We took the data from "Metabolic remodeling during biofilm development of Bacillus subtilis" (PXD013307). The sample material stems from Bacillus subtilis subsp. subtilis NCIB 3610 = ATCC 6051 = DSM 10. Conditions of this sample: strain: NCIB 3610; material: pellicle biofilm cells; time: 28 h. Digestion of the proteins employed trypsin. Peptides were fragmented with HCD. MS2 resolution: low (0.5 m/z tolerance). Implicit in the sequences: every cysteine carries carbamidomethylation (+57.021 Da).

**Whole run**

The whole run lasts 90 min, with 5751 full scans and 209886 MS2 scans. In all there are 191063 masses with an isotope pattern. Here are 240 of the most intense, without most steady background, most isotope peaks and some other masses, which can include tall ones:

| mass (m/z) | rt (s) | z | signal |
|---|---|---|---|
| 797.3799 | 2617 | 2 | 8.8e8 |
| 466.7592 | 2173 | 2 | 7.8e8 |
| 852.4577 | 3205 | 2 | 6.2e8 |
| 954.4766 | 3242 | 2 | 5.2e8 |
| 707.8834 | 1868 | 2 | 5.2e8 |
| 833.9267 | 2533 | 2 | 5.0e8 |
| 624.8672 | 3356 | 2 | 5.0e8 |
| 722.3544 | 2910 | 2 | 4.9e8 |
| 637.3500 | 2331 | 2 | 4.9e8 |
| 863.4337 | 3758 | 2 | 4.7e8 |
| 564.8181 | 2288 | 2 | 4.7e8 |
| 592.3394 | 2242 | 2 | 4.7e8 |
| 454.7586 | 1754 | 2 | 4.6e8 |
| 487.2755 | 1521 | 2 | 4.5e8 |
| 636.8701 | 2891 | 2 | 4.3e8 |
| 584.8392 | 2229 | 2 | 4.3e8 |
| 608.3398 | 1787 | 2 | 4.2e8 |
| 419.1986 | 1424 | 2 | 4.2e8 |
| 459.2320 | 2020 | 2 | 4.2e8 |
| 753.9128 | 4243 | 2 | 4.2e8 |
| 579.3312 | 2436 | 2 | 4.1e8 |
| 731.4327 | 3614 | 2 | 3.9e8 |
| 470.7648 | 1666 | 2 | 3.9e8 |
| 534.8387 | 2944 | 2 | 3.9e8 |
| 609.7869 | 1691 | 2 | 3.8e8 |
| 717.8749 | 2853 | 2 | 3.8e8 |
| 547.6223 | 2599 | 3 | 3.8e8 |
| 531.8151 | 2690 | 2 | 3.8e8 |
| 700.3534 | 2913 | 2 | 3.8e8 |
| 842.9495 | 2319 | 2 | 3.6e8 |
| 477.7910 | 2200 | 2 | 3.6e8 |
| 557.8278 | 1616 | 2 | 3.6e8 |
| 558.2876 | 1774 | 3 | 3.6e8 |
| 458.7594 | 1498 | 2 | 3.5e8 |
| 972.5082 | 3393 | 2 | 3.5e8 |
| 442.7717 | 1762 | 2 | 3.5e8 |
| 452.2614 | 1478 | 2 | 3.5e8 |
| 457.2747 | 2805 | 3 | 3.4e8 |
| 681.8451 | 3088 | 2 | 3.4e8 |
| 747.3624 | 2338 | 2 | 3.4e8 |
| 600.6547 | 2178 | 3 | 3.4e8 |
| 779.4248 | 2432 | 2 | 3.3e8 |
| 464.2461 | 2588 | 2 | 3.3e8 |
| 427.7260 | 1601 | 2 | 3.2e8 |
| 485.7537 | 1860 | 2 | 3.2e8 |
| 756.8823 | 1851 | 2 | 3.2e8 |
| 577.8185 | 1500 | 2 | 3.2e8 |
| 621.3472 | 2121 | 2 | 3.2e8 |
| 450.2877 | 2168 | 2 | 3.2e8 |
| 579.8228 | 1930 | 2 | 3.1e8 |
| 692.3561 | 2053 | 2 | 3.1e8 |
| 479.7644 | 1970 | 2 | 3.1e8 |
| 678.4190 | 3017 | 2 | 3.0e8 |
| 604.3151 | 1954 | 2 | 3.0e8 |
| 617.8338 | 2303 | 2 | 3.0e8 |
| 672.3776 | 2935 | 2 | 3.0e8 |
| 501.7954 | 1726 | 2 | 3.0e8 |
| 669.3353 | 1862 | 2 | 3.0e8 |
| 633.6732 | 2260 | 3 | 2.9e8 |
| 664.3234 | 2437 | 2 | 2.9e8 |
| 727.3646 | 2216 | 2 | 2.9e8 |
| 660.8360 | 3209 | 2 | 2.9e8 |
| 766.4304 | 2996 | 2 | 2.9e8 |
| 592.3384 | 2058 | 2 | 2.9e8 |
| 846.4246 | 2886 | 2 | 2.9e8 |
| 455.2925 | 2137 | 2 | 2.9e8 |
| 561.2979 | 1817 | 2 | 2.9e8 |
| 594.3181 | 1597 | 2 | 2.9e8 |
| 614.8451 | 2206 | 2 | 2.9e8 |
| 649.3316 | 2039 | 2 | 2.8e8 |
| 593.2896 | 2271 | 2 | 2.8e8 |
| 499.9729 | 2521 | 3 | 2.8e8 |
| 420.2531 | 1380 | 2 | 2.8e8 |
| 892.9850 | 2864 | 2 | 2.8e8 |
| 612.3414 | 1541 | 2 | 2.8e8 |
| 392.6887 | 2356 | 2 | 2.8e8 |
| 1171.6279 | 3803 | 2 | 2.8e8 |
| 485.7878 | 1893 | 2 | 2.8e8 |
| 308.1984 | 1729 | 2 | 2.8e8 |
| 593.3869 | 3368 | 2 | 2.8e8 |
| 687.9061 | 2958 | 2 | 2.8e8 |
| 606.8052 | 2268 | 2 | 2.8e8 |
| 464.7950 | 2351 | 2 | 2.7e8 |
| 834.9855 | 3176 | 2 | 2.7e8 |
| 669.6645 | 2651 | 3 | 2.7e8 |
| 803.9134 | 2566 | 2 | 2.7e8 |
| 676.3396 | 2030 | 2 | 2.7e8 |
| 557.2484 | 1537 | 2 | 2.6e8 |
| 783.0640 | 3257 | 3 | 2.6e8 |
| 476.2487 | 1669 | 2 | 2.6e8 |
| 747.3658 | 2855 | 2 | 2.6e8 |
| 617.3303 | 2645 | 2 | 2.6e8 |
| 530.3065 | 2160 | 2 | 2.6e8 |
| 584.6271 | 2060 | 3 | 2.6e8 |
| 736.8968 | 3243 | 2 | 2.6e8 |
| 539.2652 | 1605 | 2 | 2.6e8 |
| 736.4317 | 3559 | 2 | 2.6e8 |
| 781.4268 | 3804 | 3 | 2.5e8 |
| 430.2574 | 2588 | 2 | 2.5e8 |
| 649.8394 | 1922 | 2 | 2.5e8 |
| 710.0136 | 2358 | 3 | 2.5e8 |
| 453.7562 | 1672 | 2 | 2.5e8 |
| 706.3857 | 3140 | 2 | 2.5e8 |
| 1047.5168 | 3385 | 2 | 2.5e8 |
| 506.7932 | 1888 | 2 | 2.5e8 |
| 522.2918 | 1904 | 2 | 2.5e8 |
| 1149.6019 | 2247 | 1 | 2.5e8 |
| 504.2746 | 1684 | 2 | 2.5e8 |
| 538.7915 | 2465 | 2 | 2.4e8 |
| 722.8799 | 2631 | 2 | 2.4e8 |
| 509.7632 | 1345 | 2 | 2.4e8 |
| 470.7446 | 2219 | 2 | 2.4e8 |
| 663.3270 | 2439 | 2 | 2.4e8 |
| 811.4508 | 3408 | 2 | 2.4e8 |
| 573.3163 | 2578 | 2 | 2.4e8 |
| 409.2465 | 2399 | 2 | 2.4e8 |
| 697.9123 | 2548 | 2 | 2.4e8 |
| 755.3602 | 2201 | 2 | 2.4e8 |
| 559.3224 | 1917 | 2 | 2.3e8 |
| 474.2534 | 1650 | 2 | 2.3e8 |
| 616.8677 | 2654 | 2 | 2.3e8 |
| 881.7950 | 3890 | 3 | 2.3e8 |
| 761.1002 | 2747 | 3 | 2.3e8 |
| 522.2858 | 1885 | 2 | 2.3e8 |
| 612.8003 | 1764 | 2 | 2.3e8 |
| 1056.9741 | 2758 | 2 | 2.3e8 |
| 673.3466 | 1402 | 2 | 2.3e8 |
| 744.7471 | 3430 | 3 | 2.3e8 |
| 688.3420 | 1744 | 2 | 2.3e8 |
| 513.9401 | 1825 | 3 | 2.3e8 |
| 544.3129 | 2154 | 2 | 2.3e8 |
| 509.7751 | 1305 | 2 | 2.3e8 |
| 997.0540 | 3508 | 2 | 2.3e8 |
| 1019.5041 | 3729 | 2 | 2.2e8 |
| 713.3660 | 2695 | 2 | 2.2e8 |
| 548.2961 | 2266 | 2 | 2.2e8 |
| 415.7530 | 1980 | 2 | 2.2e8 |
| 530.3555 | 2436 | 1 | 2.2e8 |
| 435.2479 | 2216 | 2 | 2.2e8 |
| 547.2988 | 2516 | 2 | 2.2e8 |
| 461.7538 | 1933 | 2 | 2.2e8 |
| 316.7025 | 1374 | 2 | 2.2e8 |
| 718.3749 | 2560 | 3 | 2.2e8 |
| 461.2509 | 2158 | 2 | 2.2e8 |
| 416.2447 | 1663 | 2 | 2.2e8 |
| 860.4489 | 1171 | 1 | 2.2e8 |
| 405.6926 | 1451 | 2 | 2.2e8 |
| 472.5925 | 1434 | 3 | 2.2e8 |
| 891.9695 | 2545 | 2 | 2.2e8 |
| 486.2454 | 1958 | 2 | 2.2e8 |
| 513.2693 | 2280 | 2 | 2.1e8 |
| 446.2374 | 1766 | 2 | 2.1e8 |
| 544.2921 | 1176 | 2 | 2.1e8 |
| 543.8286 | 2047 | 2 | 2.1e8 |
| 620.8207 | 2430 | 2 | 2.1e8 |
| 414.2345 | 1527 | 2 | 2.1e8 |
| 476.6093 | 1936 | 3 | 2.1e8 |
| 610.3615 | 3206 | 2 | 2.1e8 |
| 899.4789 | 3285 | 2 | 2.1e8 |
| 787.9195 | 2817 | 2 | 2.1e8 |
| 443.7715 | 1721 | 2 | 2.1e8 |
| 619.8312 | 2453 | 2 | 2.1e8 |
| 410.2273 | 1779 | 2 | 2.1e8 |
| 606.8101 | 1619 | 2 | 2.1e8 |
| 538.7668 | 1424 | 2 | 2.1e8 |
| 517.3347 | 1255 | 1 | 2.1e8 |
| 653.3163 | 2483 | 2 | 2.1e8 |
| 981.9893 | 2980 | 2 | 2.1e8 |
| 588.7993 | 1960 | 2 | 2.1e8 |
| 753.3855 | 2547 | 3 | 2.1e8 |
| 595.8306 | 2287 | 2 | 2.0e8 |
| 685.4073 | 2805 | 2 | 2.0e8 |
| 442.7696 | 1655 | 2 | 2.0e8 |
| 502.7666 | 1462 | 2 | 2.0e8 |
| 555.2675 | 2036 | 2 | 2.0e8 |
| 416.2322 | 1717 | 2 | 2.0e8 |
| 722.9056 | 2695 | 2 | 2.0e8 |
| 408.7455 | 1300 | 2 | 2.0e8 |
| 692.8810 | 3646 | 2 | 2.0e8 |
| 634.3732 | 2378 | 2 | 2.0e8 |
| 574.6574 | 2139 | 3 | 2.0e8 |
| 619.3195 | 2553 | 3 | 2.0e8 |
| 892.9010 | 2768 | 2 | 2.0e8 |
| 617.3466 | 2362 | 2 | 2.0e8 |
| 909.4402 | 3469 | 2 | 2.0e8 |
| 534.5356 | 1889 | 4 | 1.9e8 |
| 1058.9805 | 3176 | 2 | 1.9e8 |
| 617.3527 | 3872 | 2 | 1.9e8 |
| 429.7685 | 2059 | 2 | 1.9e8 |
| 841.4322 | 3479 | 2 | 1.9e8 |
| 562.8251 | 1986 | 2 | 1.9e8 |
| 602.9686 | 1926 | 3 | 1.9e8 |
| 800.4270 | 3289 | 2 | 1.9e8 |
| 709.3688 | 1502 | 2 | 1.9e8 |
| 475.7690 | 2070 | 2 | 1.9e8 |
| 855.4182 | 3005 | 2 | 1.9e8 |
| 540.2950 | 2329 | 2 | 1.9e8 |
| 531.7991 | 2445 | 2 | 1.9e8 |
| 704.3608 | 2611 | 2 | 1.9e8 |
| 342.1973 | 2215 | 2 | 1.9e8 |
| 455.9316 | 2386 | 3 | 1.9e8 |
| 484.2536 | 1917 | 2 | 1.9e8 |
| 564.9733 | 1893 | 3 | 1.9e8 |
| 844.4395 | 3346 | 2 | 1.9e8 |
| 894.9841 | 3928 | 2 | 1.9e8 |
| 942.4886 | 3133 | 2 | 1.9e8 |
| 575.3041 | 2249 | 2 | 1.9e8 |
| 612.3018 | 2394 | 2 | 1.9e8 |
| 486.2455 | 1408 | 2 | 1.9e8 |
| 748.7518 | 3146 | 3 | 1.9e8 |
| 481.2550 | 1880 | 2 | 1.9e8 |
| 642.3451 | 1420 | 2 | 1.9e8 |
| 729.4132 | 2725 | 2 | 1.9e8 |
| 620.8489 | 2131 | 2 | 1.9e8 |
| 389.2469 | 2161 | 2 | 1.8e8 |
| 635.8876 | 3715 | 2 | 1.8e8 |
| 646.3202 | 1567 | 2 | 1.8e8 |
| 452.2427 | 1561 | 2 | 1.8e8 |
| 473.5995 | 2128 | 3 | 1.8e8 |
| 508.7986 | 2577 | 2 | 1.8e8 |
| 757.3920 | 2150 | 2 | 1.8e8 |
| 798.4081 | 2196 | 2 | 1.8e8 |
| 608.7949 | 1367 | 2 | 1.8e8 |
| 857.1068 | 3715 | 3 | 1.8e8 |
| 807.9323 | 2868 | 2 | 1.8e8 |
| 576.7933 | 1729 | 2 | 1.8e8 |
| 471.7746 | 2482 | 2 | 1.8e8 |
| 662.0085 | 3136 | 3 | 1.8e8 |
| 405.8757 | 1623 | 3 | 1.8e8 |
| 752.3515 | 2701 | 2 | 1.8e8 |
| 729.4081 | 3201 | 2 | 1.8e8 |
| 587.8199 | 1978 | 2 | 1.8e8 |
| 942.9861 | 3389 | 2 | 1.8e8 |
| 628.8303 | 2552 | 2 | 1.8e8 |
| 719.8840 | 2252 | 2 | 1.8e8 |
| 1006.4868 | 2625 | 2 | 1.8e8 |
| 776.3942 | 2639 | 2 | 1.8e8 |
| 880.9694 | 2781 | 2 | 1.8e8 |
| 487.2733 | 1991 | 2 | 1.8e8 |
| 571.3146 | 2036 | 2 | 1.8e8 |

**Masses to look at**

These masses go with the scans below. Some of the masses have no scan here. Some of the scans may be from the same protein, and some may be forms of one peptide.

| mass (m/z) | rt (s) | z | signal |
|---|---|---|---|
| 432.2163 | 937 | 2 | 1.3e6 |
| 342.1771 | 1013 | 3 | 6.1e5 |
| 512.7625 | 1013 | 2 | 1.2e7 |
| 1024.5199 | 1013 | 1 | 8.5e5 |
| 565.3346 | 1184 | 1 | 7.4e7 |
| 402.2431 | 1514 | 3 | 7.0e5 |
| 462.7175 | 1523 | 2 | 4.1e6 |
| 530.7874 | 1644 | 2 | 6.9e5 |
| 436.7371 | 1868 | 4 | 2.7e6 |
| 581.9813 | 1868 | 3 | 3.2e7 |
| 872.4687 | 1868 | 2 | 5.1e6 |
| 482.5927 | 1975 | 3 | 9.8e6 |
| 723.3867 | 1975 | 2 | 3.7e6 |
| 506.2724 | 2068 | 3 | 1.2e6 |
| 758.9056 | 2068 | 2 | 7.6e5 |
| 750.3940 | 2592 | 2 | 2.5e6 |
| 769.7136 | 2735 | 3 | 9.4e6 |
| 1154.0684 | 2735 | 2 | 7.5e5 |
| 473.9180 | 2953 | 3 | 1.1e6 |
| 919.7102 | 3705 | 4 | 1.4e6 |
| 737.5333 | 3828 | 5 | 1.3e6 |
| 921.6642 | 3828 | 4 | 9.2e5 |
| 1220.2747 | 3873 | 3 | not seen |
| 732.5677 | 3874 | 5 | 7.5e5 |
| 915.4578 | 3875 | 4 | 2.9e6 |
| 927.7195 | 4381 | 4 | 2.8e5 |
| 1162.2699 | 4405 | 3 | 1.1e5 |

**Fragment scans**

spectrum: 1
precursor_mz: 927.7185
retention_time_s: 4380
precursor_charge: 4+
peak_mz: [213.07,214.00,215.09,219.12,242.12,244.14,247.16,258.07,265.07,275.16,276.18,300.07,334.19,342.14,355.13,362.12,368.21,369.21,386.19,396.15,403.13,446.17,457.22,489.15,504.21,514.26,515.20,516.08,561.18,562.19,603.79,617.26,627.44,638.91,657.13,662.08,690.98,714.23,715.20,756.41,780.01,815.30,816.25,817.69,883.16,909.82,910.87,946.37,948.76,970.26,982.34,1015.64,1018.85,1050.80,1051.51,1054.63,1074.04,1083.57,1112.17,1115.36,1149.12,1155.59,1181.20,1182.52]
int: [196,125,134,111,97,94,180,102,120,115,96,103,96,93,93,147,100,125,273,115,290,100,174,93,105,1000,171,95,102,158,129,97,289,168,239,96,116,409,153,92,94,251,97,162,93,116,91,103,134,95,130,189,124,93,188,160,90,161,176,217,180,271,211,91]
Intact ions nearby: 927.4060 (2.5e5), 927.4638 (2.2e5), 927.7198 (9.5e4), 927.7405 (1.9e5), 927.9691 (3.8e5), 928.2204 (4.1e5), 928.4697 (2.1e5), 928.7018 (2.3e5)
Interpreted peaks: y3 +PNR = 386.19, y4 +A = 457.22, y5 +G = 514.26, y6 +L = 627.44, y7 +S = 714.23, y8 +T = 815.30, y20^2 = 1074.04, b2 +VF = 247.16, b3 +D = 362.12, y3-18 = 368.21, a2 = 219.12, a3 = 334.19, y5 iso1 = 515.20, y7 iso1 = 715.20, y8 iso1 = 816.25
Peptide: VFDVEEAGKTDEEIALEGIDKLSAFWTSLGAPNR
Confidence in the match: high

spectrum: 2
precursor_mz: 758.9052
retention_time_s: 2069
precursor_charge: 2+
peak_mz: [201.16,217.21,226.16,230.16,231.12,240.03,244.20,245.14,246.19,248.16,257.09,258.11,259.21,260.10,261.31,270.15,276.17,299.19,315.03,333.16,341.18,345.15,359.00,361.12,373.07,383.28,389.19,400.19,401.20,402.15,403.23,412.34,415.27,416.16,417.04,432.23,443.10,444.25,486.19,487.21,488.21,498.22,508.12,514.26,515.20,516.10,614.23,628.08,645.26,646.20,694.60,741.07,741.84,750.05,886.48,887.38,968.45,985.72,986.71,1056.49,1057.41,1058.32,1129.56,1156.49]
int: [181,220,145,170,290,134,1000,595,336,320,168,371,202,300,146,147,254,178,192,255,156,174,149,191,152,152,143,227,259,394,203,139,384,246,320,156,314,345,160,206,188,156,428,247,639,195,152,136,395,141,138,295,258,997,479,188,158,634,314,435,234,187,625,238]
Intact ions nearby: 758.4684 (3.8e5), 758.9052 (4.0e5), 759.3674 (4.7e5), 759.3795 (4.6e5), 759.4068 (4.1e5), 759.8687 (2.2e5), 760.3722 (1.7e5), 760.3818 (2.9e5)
Interpreted peaks: y3 +VRA = 345.15, y4 +Y = 508.12, y5 +H = 645.26, y7 +QL = 886.48, y8 +V = 985.72, y9 +A = 1056.49, b2 +QF = 276.17, b3 +G = 333.16, y8-17 = 968.45, b2-18 = 258.11, b3-18 = 315.03, b4-18 = 443.10, b5-18 = 514.26, b5-17 = 515.20, b6-17 = 614.23, a2 = 248.16, precursor-18^2 = 750.05, b5-17 iso1 = 516.10, y5 iso1 = 646.20, y7 iso1 = 887.38, y8 iso1 = 986.71, y9 iso1 = 1057.41
Peptide: QFGQAVQLHYVRA
Confidence in the match: very high

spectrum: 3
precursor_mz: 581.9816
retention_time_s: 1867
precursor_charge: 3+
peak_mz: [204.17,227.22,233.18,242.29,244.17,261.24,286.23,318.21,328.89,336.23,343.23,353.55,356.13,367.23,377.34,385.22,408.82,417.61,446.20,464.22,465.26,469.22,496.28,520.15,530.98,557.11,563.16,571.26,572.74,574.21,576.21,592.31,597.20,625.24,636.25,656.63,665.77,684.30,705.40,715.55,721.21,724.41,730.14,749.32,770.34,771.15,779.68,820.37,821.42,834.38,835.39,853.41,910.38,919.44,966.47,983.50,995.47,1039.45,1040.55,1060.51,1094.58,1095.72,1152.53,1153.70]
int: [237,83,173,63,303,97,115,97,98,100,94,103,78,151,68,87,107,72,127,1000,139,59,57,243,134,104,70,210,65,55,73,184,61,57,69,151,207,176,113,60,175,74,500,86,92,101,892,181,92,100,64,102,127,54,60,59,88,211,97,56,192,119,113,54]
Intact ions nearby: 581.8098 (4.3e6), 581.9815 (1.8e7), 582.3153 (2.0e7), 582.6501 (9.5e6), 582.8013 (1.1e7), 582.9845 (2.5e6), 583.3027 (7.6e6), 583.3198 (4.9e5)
Interpreted peaks: y2 +GK = 204.17, y3 +Y = 367.23, y4 +P = 464.22, y5 +K = 592.31, y6 +L = 705.40, y7 +E = 834.38, y7^2 = 417.61, y9 +PE = 1060.51, y9^2 = 530.98, y11^2 +RL = 665.77, y12^2 +E = 730.14, y13^2 +V = 779.68, y14^3 +E = 563.16, b5 = 571.26, b6 +L = 684.30, b8 +PE = 910.38, b9 +E = 1039.45, b10 +L = 1152.53, b13^2 +KPY = 771.15, y4-18 = 446.20, y5-18 = 574.21, y7-18^2 = 408.82, b5^2 or b3 = 286.23, b9^2 or y13^3 = 520.15, y4 iso1 = 465.26, y7 iso1 = 835.39, b9 iso1 = 1040.55, b10 iso1 = 1153.70
Peptide: GEVERLPEELKPYGK
Confidence in the match: very high

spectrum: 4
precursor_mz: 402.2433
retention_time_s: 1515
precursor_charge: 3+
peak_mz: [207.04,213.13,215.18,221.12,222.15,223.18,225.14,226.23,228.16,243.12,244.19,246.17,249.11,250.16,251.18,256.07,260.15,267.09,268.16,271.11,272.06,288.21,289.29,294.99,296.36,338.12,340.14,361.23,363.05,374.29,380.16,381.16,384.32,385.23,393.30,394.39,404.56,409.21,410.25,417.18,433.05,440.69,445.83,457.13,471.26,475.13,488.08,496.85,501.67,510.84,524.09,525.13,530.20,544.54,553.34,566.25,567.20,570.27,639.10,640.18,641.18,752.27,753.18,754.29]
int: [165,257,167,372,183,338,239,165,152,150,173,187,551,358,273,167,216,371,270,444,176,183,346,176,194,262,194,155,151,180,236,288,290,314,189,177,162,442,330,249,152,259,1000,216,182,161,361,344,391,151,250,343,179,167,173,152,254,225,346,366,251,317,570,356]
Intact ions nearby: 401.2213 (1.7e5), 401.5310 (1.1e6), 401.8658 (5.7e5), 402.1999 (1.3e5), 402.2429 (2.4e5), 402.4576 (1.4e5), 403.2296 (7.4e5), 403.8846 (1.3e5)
Interpreted peaks: none made
Peptide: no reliable match

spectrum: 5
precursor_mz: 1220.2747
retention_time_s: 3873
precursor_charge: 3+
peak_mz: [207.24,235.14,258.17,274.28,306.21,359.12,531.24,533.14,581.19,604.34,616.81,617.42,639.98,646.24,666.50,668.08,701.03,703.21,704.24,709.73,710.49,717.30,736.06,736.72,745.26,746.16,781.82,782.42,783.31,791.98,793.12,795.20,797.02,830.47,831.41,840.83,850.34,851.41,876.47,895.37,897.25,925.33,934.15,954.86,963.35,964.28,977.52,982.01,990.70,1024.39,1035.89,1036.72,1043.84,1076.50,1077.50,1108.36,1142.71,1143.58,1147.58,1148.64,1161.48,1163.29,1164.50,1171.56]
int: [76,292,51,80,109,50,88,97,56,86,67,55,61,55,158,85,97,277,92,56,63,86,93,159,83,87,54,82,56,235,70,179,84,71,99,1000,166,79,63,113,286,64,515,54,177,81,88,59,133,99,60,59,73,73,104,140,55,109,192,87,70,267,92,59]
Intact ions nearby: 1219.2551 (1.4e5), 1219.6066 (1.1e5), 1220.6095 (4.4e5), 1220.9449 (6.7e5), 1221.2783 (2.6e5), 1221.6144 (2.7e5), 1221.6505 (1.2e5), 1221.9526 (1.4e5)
Interpreted peaks: y2 +MR = 306.21, y5 +PNW = 703.21, y6 +F = 850.34, y7 +L = 963.35, y8 +I = 1076.50, y9 +A = 1147.58, y14^2 = 791.98, y15^2 +P = 840.83, y16^2 +I = 897.25, y18^2 +YD = 1035.89, b3 +GDW = 359.12, b5 +AT = 531.24, b6 +H = 668.08, b8 +NI = 895.37, b9 +E = 1024.39, b10 +H = 1161.48, b10^2 = 581.19, b11^2 +A = 616.81, b12^2 +V = 666.50, b13^2 +S = 709.73, b14^2 +A = 745.26, b16^2 +VY = 876.47, b17^2 +D = 934.15, b18^2 +I = 990.70, b22^2 = 1171.56, y5 iso1 = 704.24, y6 iso1 = 851.41, y7 iso1 = 964.28, y9 iso1 = 1148.64
Peptide: GDWATHNIEHAVSAVYDIPHAGGLAILFPNWMR
Confidence in the match: very high

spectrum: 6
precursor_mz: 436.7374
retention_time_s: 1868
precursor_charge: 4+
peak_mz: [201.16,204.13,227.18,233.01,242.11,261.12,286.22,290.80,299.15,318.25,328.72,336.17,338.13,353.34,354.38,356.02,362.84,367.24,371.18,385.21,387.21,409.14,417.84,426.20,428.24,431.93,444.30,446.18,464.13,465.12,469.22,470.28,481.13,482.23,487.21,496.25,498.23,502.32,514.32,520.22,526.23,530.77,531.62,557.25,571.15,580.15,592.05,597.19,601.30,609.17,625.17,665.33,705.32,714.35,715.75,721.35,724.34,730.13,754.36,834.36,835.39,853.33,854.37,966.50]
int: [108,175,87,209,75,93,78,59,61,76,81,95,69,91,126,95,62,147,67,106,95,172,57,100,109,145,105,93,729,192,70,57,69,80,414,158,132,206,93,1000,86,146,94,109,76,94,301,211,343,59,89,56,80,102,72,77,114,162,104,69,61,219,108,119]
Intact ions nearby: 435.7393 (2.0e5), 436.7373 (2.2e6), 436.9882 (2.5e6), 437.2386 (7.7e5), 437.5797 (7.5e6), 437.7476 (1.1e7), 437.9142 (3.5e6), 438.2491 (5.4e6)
The same neutral mass as scan 3, at another charge and at about the same time. Recurring here: scan 3's y4, y5, y6, y7, y7^2, y9^2, y11^2 and y12^2.
Interpreted peaks: y2 +GK = 204.13, y3 +Y = 367.24, y4 +P = 464.13, y5 +K = 592.05, y6 +L = 705.32, y6^2 = 353.34, y7 +E = 834.36, y7^2 = 417.84, y8^2 +E = 482.23, y9^2 +P = 530.77, y9^3 = 354.38, y11^2 +RL = 665.33, y12^2 +E = 730.13, y12^3 = 487.21, b5 = 571.15, y4-18 = 446.18, b9^2 or y13^3 = 520.22, y4 iso1 = 465.12
Peptide: GEVERLPEELKPYGK
Confidence in the match: very high

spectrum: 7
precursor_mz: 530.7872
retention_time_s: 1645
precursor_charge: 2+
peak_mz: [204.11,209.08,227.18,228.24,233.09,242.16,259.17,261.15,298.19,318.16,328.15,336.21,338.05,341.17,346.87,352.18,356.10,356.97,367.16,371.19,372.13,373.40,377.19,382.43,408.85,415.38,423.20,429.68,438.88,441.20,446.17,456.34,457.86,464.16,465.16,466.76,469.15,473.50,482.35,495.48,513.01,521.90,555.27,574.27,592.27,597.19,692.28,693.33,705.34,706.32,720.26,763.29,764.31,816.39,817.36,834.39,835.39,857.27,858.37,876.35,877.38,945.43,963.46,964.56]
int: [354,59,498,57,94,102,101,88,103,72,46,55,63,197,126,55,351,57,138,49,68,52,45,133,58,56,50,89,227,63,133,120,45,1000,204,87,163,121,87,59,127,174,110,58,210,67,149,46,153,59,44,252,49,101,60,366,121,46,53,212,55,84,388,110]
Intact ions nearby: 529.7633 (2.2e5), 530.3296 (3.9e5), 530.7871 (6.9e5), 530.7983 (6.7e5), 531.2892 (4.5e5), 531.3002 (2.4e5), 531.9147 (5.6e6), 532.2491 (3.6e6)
Relative to scan 6, this peptide measures about 683.36 Da lighter. Recurring here: scan 6's y2, y3, y4, y5, y6, y7 and y8^2.
Interpreted peaks: y2 +GK = 204.11, y3 +Y = 367.16, y4 +P = 464.16, y5 +K = 592.27, y6 +L = 705.34, y7 +E = 834.39, y8 +E = 963.46, y8^2 = 482.35, b2 +PE = 227.18, b3 +E = 356.10, b4 +L = 469.15, b5 +K = 597.19, b7 +PY = 857.27, y4-18 = 446.17, y5-18 = 574.27, y7-18 = 816.39, y8-18 = 945.43, b2-18 = 209.08, b3-18 = 338.05, a3 = 328.15, a4 = 441.20, precursor-18^2 = 521.90, b3 iso1 = 356.97, y4 iso1 = 465.16, y6 iso1 = 706.32, y7 iso1 = 835.39, y8 iso1 = 964.56
Peptide: PEELKPYGK
Confidence in the match: very high

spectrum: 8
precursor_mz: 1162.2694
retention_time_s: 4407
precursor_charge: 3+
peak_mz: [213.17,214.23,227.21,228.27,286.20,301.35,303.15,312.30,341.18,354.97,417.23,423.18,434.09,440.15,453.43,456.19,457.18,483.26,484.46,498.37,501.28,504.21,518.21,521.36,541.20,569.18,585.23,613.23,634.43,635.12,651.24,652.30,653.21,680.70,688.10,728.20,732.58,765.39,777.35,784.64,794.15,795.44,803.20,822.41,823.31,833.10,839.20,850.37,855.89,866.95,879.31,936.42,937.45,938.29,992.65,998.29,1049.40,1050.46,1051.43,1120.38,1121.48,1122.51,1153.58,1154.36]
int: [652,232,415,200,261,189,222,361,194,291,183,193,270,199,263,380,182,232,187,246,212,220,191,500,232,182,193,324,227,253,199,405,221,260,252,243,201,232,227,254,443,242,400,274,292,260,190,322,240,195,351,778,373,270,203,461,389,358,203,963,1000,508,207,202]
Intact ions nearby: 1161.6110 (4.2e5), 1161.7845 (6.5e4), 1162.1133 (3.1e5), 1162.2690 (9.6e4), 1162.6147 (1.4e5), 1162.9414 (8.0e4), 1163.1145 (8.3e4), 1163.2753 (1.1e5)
Interpreted peaks: y3 +GAR = 303.15, y4 +M = 434.09, y5 +S = 521.36, y6 +L = 634.43, y7 +M = 765.39, y8 +G = 822.41, y9 +N = 936.42, y10 +L = 1049.40, y11 +A = 1120.38, b2 +LI = 227.21, b3 +N = 341.18, b4 +D = 456.19, b5 +L = 569.18, y3-17 = 286.20, y4-17 = 417.23, y5-17 = 504.21, b7-17 = 795.44, y9 iso1 = 937.45
Peptide: LINDLENYELRETILYTGTIALNGMLSMGAR
Confidence in the match: high

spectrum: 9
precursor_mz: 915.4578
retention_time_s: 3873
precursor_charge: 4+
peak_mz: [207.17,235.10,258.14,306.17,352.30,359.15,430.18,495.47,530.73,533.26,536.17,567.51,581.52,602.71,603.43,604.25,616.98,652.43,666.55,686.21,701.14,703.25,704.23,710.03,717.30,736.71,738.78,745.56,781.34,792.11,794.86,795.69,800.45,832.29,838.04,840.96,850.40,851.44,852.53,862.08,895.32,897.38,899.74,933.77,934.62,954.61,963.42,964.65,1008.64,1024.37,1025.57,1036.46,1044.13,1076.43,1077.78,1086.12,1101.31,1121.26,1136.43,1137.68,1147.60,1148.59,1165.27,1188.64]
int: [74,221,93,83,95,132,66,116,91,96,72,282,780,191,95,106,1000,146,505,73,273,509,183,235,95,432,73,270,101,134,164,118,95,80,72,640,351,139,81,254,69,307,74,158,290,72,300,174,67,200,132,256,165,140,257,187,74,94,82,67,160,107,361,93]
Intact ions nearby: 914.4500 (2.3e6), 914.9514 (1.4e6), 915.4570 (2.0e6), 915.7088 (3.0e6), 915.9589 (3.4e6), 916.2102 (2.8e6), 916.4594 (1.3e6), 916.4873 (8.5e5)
The same neutral mass as scan 5, at another charge and at about the same time. Recurring here: scan 5's y2, y5, y6, y7, y8, y9, y14^2 and y16^2.
Interpreted peaks: y2 +MR = 306.17, y5 +PNW = 703.25, y5^2 = 352.30, y6 +F = 850.40, y7 +L = 963.42, y8 +I = 1076.43, y9 +A = 1147.60, y14^2 = 792.11, y16^2 +IP = 897.38, y17^2 +D = 954.61, y18^2 +Y = 1036.46, y20^2 +AV = 1121.26, b3 +GDW = 359.15, b4 +A = 430.18, b8 = 895.32, b9 +E = 1024.37, b10^2 +H = 581.52, b11^2 +A = 616.98, b12^2 +V = 666.55, b13^2 +S = 710.03, b14^2 +A = 745.56, b17^2 +VYD = 933.77, b20^3 +IPH = 738.78, b23^3 +AGG = 800.45, b24^3 +L = 838.04, b26^3 +AI = 899.74, y5-17 = 686.21, y6-18 or b24-18^3 = 832.29, y5 iso1 = 704.23, y6 iso1 = 851.44, b9 iso1 = 1025.57, y9 iso1 = 1148.59
Peptide: GDWATHNIEHAVSAVYDIPHAGGLAILFPNWMR
Confidence in the match: very high

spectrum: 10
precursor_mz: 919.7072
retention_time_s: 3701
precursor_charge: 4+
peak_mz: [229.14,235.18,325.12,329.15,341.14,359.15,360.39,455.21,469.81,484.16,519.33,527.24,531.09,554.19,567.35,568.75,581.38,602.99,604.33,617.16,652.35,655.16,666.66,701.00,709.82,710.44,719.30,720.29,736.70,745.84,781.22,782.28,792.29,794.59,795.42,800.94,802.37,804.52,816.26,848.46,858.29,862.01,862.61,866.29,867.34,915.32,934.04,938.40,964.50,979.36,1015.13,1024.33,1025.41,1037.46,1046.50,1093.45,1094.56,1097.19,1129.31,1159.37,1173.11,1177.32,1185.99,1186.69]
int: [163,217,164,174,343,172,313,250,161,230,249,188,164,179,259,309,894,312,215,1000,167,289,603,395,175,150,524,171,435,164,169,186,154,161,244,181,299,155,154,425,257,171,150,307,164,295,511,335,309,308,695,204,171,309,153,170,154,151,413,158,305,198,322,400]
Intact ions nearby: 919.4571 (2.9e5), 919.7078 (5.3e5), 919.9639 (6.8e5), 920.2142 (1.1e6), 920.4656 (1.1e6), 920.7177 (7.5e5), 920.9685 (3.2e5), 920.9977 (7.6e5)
Interpreted peaks: y5 = 719.30, y6 +F = 866.29, y7 +L = 979.36, y19^2 = 1093.45, y20^2 +A = 1129.31, b3 +GDW = 359.15, b5 +AT = 531.09, b7 +HN = 782.28, b9 +IE = 1024.33, b10^2 +H = 581.38, b13^2 +AVS = 709.82, b17^2 = 934.04, b25^3 = 862.01, b3-18 = 341.14, y15^2 or y6-18 = 848.46, y5 iso1 = 720.29, y6 iso1 = 867.34
Peptide: GDWATHNIEHAVSAVYDIPHAGGLAILFPNWM[+15.9949]R isolated at M+1
Confidence in the match: high

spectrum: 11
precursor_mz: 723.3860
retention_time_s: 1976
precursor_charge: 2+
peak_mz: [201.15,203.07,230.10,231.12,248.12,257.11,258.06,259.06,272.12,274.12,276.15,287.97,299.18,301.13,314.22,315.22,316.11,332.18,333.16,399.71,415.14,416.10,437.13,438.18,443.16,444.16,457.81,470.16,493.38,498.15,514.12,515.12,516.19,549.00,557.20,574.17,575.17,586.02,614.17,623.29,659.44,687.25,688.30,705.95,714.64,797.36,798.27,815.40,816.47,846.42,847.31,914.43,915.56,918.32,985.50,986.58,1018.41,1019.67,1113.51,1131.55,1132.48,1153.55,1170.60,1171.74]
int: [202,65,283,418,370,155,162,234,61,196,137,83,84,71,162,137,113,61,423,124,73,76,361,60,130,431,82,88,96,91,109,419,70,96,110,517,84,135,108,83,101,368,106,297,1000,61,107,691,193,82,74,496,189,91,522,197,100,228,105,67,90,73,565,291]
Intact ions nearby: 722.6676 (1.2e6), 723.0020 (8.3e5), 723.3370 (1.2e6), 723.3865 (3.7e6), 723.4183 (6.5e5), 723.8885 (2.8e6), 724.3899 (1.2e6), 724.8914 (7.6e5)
Against scan 2, the neutral mass is about 71.04 Da lighter. Shared peaks include that scan's b2 and b3. Shifted by that mass: scan 2's y3 to 274.12 (y2 here), y4 to 437.13 (y3 here), y5 to 574.17 (y4 here), y7 to 815.40 (y6 here), y8 to 914.43 (y7 here).
Interpreted peaks: y2 +VR = 274.12, y3 +Y = 437.13, y4 +H = 574.17, y5 +L = 687.25, y6 +Q = 815.40, y7 +V = 914.43, y7^2 = 457.81, y8 +A = 985.50, y8^2 = 493.38, y9 +Q = 1113.51, y10 +G = 1170.60, y10^2 = 586.02, y11^2 +F = 659.44, b2 +QF = 276.15, b3 +G = 333.16, y2-17 = 257.11, y6-18 = 797.36, y10-17 = 1153.55, b2-18 = 258.06, b2-17 = 259.06, b4-18 = 443.16, b4-17 = 444.16, b5-18 = 514.12, b5-17 = 515.12, b6-17 = 614.17, a2 = 248.12, y4-17 or y9^2 = 557.20, precursor-18^2 = 714.64, y3 iso1 = 438.18, b5-17 iso1 = 516.19, y4 iso1 = 575.17, y5 iso1 = 688.30, y6 iso1 = 816.47, y7 iso1 = 915.56, y8 iso1 = 986.58, y10 iso1 = 1171.74
Peptide: QFGQAVQLHYVR
Confidence in the match: very high

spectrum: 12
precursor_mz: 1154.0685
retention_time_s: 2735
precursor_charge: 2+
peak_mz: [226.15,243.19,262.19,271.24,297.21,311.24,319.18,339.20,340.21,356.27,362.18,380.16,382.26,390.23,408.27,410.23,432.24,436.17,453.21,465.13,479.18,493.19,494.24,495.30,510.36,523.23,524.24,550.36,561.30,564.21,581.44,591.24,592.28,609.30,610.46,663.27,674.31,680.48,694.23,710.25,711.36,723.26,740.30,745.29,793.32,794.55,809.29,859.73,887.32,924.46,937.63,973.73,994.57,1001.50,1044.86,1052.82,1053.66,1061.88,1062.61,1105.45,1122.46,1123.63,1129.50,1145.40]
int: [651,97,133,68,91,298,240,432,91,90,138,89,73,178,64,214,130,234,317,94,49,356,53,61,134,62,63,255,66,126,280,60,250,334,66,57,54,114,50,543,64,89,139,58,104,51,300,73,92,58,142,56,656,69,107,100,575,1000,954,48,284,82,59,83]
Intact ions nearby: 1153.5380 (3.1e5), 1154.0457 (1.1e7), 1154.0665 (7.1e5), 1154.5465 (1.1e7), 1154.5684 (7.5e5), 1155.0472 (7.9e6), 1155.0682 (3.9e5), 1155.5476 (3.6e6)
Interpreted peaks: y2 +DK = 262.19, y4 +GI = 432.24, y5 +E = 561.30, y6 +L = 674.31, y7 +A = 745.29, y18^2 = 973.73, b3 +VFD = 362.18, precursor-18^2 = 1145.40
Peptide: VFDVEEAGKTDEEIALEGIDK
Confidence in the match: high

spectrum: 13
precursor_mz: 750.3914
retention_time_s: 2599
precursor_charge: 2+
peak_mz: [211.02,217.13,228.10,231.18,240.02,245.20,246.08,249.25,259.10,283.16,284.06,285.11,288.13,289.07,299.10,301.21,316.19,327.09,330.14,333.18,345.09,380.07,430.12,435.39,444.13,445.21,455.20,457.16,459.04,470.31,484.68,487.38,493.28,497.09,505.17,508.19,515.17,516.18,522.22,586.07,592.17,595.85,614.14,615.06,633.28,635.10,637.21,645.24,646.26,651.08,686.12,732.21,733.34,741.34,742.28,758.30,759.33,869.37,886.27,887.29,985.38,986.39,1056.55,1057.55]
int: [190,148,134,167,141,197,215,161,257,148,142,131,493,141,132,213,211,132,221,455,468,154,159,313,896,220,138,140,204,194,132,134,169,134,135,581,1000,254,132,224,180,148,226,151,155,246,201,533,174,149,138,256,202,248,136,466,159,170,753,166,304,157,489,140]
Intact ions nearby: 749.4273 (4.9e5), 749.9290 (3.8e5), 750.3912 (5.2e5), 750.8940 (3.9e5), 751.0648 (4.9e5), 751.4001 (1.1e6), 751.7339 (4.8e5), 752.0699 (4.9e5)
Compared with scan 2, this peptide measures about 17.03 Da lighter. Shared peaks include that scan's y3, y4, y5, y7, y8 and y9. Moved by the same mass: that scan's b2 to 259.10, b3 to 316.19.
Interpreted peaks: y2 +RA = 246.08, y3 +V = 345.09, y4 +Y = 508.19, y5 +H = 645.24, y6 +L = 758.30, y7 +Q = 886.27, y8 +V = 985.38, y8^2 = 493.28, y9 +A = 1056.55, b2 +[-17.0265]-QF = 259.10, b3 +G = 316.19, b4 +Q = 444.13, b5 +A = 515.17, b6 +V = 614.14, y2-18 = 228.10, y3-18 = 327.09, y7-17 = 869.37, b3-17 = 299.10, b5-18 = 497.09, a3 = 288.13, b4 iso1 = 445.21, b5 iso1 = 516.18, y5 iso1 = 646.26, y6 iso1 = 759.33, y7 iso1 = 887.29, y8 iso1 = 986.39, y9 iso1 = 1057.55
Peptide: [-17.0265]-QFGQAVQLHYVRA
Confidence in the match: very high

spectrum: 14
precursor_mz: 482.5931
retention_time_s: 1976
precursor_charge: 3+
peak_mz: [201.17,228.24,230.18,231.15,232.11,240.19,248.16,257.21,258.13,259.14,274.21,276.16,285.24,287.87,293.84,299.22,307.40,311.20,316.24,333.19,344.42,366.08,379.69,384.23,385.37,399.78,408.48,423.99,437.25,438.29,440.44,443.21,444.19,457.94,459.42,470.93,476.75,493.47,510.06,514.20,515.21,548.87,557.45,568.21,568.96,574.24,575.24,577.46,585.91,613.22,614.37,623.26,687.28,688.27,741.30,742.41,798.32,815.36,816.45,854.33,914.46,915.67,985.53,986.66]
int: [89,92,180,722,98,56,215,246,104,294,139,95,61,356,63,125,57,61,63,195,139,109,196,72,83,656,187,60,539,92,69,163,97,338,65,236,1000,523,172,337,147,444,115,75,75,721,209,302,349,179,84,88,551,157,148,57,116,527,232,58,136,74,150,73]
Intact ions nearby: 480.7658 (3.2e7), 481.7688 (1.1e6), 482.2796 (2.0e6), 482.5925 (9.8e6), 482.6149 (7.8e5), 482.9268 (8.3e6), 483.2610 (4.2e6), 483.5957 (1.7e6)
The same neutral mass as scan 11, at another charge and at about the same time. Shared peaks include scan 11's y4, y5, y6, y7, y7^2, y8, y8^2 and y10^2.
Interpreted peaks: y2 +VR = 274.21, y3 +Y = 437.25, y4 +H = 574.24, y4^2 = 287.87, y5 +L = 687.28, y6 +Q = 815.36, y6^2 = 408.48, y7 +V = 914.46, y7^2 = 457.94, y8 +A = 985.53, y8^2 = 493.47, y9^2 +Q = 557.45, y10^2 +G = 585.91, b2 +QF = 276.16, b3 +G = 333.19, b6^2 +QAV = 316.24, b2-17 = 259.14, b4-18 = 443.21, b5-18 = 514.20, b6-18 = 613.22, b7-18 = 741.30, b8-18 = 854.33, a2 = 248.16, precursor-18^3 = 476.75, y3 iso1 = 438.29, y4 iso1 = 575.24, b6-18 iso1 = 614.37, y5 iso1 = 688.27, b7-18 iso1 = 742.41, y6 iso1 = 816.45, y8 iso1 = 986.66
Peptide: QFGQAVQLHYVR
Confidence in the match: very high

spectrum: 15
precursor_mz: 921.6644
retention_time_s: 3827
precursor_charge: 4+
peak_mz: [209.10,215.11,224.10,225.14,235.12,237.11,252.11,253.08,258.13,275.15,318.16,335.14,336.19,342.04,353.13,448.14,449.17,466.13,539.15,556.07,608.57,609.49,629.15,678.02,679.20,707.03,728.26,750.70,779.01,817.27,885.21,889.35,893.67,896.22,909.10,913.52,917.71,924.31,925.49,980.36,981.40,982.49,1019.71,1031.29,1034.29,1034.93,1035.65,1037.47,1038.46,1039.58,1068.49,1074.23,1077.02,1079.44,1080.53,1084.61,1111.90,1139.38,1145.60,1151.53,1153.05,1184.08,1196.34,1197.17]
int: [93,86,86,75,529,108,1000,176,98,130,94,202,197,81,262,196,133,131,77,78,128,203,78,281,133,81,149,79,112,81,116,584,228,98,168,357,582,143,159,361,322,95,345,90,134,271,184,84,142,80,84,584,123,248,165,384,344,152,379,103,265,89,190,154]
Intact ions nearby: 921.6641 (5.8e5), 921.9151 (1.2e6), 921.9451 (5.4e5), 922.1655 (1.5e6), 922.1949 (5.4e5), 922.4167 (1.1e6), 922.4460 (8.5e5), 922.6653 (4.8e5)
Interpreted peaks: y8 = 980.36, y9 +V = 1079.44, y16^2 = 1034.93, y19^2 +SHV = 1196.34, y21^3 +MM = 885.21, b2 +NH = 252.11, b3 +T = 353.13, b4 +I = 466.13, b5 +Y = 629.15, b7 +GM = 817.27, b9 +VD = 1031.29, b3-18 = 335.14, b4-18 = 448.14, a2 = 224.10, y9 iso1 = 1080.53
Peptide: NHTIYGMVDMMSHVFEQYFHHVSNTPYQDR
Confidence in the match: very high

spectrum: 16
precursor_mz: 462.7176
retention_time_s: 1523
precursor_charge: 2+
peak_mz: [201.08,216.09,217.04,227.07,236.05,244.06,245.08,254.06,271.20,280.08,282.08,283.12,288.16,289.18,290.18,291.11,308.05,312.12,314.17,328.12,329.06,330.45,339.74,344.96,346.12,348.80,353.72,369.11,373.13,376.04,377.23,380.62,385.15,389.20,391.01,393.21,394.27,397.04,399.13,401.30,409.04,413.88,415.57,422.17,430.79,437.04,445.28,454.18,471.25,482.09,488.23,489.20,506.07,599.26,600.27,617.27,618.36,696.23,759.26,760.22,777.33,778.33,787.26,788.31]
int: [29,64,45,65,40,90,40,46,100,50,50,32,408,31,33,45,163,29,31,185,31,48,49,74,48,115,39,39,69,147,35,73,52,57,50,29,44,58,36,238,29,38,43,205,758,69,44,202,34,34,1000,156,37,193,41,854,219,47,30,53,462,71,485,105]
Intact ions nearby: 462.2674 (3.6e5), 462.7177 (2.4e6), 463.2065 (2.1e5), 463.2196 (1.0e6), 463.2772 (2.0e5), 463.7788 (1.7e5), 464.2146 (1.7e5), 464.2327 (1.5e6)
Interpreted peaks: y2 +LR = 288.16, y3 +L = 401.30, y4 +S = 488.23, y5 +E = 617.27, y6 +C = 777.33, b2 +M[+15.9949]C = 308.05, b3 +E = 437.04, y2-17 = 271.20, y4-17 = 471.25, y5-18 = 599.26, b4-18 = 506.07, a2 = 280.08, a3 = 409.04, y4 iso1 = 489.20, y5 iso1 = 618.36, y6 iso1 = 778.33
Peptide: M[+15.9949]CESLLR
Confidence in the match: very high

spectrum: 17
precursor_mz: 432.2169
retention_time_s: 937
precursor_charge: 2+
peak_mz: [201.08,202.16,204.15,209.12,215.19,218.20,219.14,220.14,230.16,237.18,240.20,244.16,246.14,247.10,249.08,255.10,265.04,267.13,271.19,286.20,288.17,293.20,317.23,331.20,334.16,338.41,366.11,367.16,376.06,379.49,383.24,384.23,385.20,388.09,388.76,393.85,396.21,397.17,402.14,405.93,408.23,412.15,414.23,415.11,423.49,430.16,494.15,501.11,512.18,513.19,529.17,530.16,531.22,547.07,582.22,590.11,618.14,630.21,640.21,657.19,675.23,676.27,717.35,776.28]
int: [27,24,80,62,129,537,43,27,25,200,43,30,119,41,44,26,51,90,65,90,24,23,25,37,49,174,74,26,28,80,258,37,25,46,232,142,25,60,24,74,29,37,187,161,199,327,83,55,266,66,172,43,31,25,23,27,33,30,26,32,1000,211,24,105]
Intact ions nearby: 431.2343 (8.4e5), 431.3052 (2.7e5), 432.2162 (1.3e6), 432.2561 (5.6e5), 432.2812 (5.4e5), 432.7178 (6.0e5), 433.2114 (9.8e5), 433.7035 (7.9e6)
Interpreted peaks: y2 +VK = 246.14, y3 +H = 383.24, y4 +E = 512.18, y5 +Y = 675.23, y6 +T = 776.28, y6^2 = 388.76, b5 = 618.14, b6 +V = 717.35, y3-17 = 366.11, y4-18 = 494.15, y3-17 iso1 = 367.16, y3 iso1 = 384.23, y4 iso1 = 513.19, y5 iso1 = 676.27
Peptide: STYEHVK
Confidence in the match: high

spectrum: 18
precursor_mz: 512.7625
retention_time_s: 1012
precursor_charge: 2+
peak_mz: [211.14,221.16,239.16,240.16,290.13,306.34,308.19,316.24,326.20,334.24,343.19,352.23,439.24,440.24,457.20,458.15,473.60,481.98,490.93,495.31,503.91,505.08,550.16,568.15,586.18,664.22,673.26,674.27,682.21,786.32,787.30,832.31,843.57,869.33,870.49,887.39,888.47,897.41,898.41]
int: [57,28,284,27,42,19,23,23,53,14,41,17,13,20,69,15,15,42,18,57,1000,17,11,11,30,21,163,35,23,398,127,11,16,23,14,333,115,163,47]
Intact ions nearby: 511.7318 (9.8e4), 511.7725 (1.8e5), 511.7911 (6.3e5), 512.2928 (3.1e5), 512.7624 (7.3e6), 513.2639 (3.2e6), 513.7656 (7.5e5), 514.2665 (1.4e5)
Interpreted peaks: y3 +PAR = 343.19, y4 +N = 457.20, y5 +E = 586.18, y6 +S = 673.26, y7 +L = 786.32, y8 +T = 887.39, b2 +HT = 239.16, b6 = 682.21, y3-17 = 326.20, y4-17 = 440.24, y8-18 = 869.33, b2-18 = 221.16, b5-18 = 550.16, b6-18 = 664.22, b8-18 = 832.31, a2 = 211.14, precursor-18^2 = 503.91, y4 iso1 = 458.15, y6 iso1 = 674.27, y7 iso1 = 787.30, y8-18 iso1 = 870.49, y8 iso1 = 888.47
Peptide: HTLSENPAR
Confidence in the match: very high

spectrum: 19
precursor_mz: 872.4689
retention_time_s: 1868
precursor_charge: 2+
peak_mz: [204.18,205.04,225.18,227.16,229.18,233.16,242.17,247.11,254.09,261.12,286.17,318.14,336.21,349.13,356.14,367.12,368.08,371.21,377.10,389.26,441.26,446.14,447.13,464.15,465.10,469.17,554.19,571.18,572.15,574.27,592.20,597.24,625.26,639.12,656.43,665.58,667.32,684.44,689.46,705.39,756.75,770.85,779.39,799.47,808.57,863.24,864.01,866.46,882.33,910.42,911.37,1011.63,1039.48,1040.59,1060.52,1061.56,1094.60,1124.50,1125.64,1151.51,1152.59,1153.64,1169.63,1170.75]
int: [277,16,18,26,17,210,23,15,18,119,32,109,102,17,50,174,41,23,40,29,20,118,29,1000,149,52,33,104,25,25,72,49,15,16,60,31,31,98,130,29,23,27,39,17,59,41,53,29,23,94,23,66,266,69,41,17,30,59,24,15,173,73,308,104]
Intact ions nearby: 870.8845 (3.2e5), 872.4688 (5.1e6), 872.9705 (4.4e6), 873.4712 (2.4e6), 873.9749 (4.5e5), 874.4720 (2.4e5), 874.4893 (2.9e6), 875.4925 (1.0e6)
Same neutral mass as scan 3, at another charge and at about the same time. Recurring here: that scan's y2, y3, y4, y5, y6, y9, y11^2 and y13^2.
Interpreted peaks: y2 +GK = 204.18, y3 +Y = 367.12, y4 +P = 464.15, y5 +K = 592.20, y6 +L = 705.39, y9 +PEE = 1060.52, y11^2 +RL = 665.58, y13^2 +VE = 779.39, b3 +GEV = 286.17, b5 +ER = 571.18, b6 +L = 684.44, b8 +PE = 910.42, b9 +E = 1039.48, b10 +L = 1152.59, b12^2 +KP = 689.46, y4-18 = 446.14, y5-18 = 574.27, b5-17 = 554.19, b6-17 = 667.32, y3 iso1 = 368.08, y4 iso1 = 465.10, b5 iso1 = 572.15, b8 iso1 = 911.37, b9 iso1 = 1040.59, y9 iso1 = 1061.56, b10 iso1 = 1153.64
Peptide: GEVERLPEELKPYGK
Confidence in the match: very high

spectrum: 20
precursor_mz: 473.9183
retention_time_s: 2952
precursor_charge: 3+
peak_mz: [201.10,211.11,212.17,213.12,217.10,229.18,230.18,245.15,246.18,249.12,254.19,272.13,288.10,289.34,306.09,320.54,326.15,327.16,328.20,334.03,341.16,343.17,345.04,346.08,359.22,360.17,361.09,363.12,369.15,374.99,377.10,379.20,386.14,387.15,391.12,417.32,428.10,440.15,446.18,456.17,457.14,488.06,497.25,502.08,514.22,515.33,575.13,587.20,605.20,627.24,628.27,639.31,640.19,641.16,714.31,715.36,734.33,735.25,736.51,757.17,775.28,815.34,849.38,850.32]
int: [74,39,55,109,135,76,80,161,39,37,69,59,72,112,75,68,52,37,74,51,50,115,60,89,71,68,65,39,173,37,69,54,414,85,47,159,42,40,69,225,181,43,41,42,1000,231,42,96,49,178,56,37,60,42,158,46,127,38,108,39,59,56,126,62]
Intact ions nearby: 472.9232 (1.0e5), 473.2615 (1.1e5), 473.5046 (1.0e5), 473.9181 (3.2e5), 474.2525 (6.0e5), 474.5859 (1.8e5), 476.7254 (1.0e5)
Compared with scan 1, the neutral mass is about 2288.11 Da lighter. Shared peaks include that scan's y3, y4, y5, y6, y7 and y8.
Interpreted peaks: y3 +PNR = 386.14, y4 +A = 457.14, y5 +G = 514.22, y6 +L = 627.24, y7 +S = 714.31, y8 +T = 815.34, b2 +LS = 201.10, b3 +A = 272.13, b5 +FW = 605.20, y3-17 = 369.15, y4-17 = 440.15, b5-18 = 587.20, b7-18 = 775.28, y3 iso1 = 387.15, y5 iso1 = 515.33, y6 iso1 = 628.27, y7 iso1 = 715.36
Peptide: LSAFWTSLGAPNR
Confidence in the match: very high

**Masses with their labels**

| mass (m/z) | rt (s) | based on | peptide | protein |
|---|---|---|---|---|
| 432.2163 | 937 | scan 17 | STYEHVK | ywjB |
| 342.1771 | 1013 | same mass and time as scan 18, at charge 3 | HTLSENPAR | yugJ |
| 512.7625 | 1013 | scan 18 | HTLSENPAR | yugJ |
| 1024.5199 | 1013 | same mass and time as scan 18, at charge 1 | HTLSENPAR | yugJ |
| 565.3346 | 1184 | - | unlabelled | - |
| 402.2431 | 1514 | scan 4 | unlabelled | - |
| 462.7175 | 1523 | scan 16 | M[+15.9949]CESLLR | yugJ |
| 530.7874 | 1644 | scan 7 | PEELKPYGK | yugJ |
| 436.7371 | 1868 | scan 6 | GEVERLPEELKPYGK | yugJ |
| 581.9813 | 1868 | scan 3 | GEVERLPEELKPYGK | yugJ |
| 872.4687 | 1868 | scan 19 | GEVERLPEELKPYGK | yugJ |
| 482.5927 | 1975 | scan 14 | QFGQAVQLHYVR | ywjB |
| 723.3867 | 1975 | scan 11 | QFGQAVQLHYVR | ywjB |
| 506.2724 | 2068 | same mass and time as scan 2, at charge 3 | QFGQAVQLHYVRA | ywjB |
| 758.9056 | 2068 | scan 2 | QFGQAVQLHYVRA | ywjB |
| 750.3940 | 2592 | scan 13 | [-17.0265]-QFGQAVQLHYVRA | ywjB |
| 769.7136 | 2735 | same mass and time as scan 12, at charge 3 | VFDVEEAGKTDEEIALEGIDK | yugJ |
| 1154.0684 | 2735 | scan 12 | VFDVEEAGKTDEEIALEGIDK | yugJ |
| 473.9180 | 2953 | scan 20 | LSAFWTSLGAPNR | yugJ |
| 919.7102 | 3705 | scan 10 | GDWATHNIEHAVSAVYDIPHAGGLAILFPNWM[+15.9949]R isolated at M+1 | yugJ |
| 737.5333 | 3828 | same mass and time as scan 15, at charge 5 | NHTIYGMVDMMSHVFEQYFHHVSNTPYQDR | yugJ |
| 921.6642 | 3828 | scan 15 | NHTIYGMVDMMSHVFEQYFHHVSNTPYQDR | yugJ |
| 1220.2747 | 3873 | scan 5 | GDWATHNIEHAVSAVYDIPHAGGLAILFPNWMR | yugJ |
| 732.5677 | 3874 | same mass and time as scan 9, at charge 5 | GDWATHNIEHAVSAVYDIPHAGGLAILFPNWMR | yugJ |
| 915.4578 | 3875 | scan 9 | GDWATHNIEHAVSAVYDIPHAGGLAILFPNWMR | yugJ |
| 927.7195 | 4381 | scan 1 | VFDVEEAGKTDEEIALEGIDKLSAFWTSLGAPNR | yugJ |
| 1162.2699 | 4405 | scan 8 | LINDLENYELRETILYTGTIALNGMLSMGAR | yugJ |

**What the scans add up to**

- Scans 1, 3, 5, 6, 7, 8, 9, 10, 12, 15, 16, 18, 19 and 20: 10 peptides of Probable NADH-dependent butanol dehydrogenase 1 (yugJ, O05239). These scans cover residues 17-31, 186-222, 231-303 and 311-344 of its 387 residues.
- Scans 2, 11, 13, 14 and 17: 3 peptides of Uncharacterized protein YwjB (ywjB, P45862). These scans cover residues 53-59 and 162-174 of its 174 residues.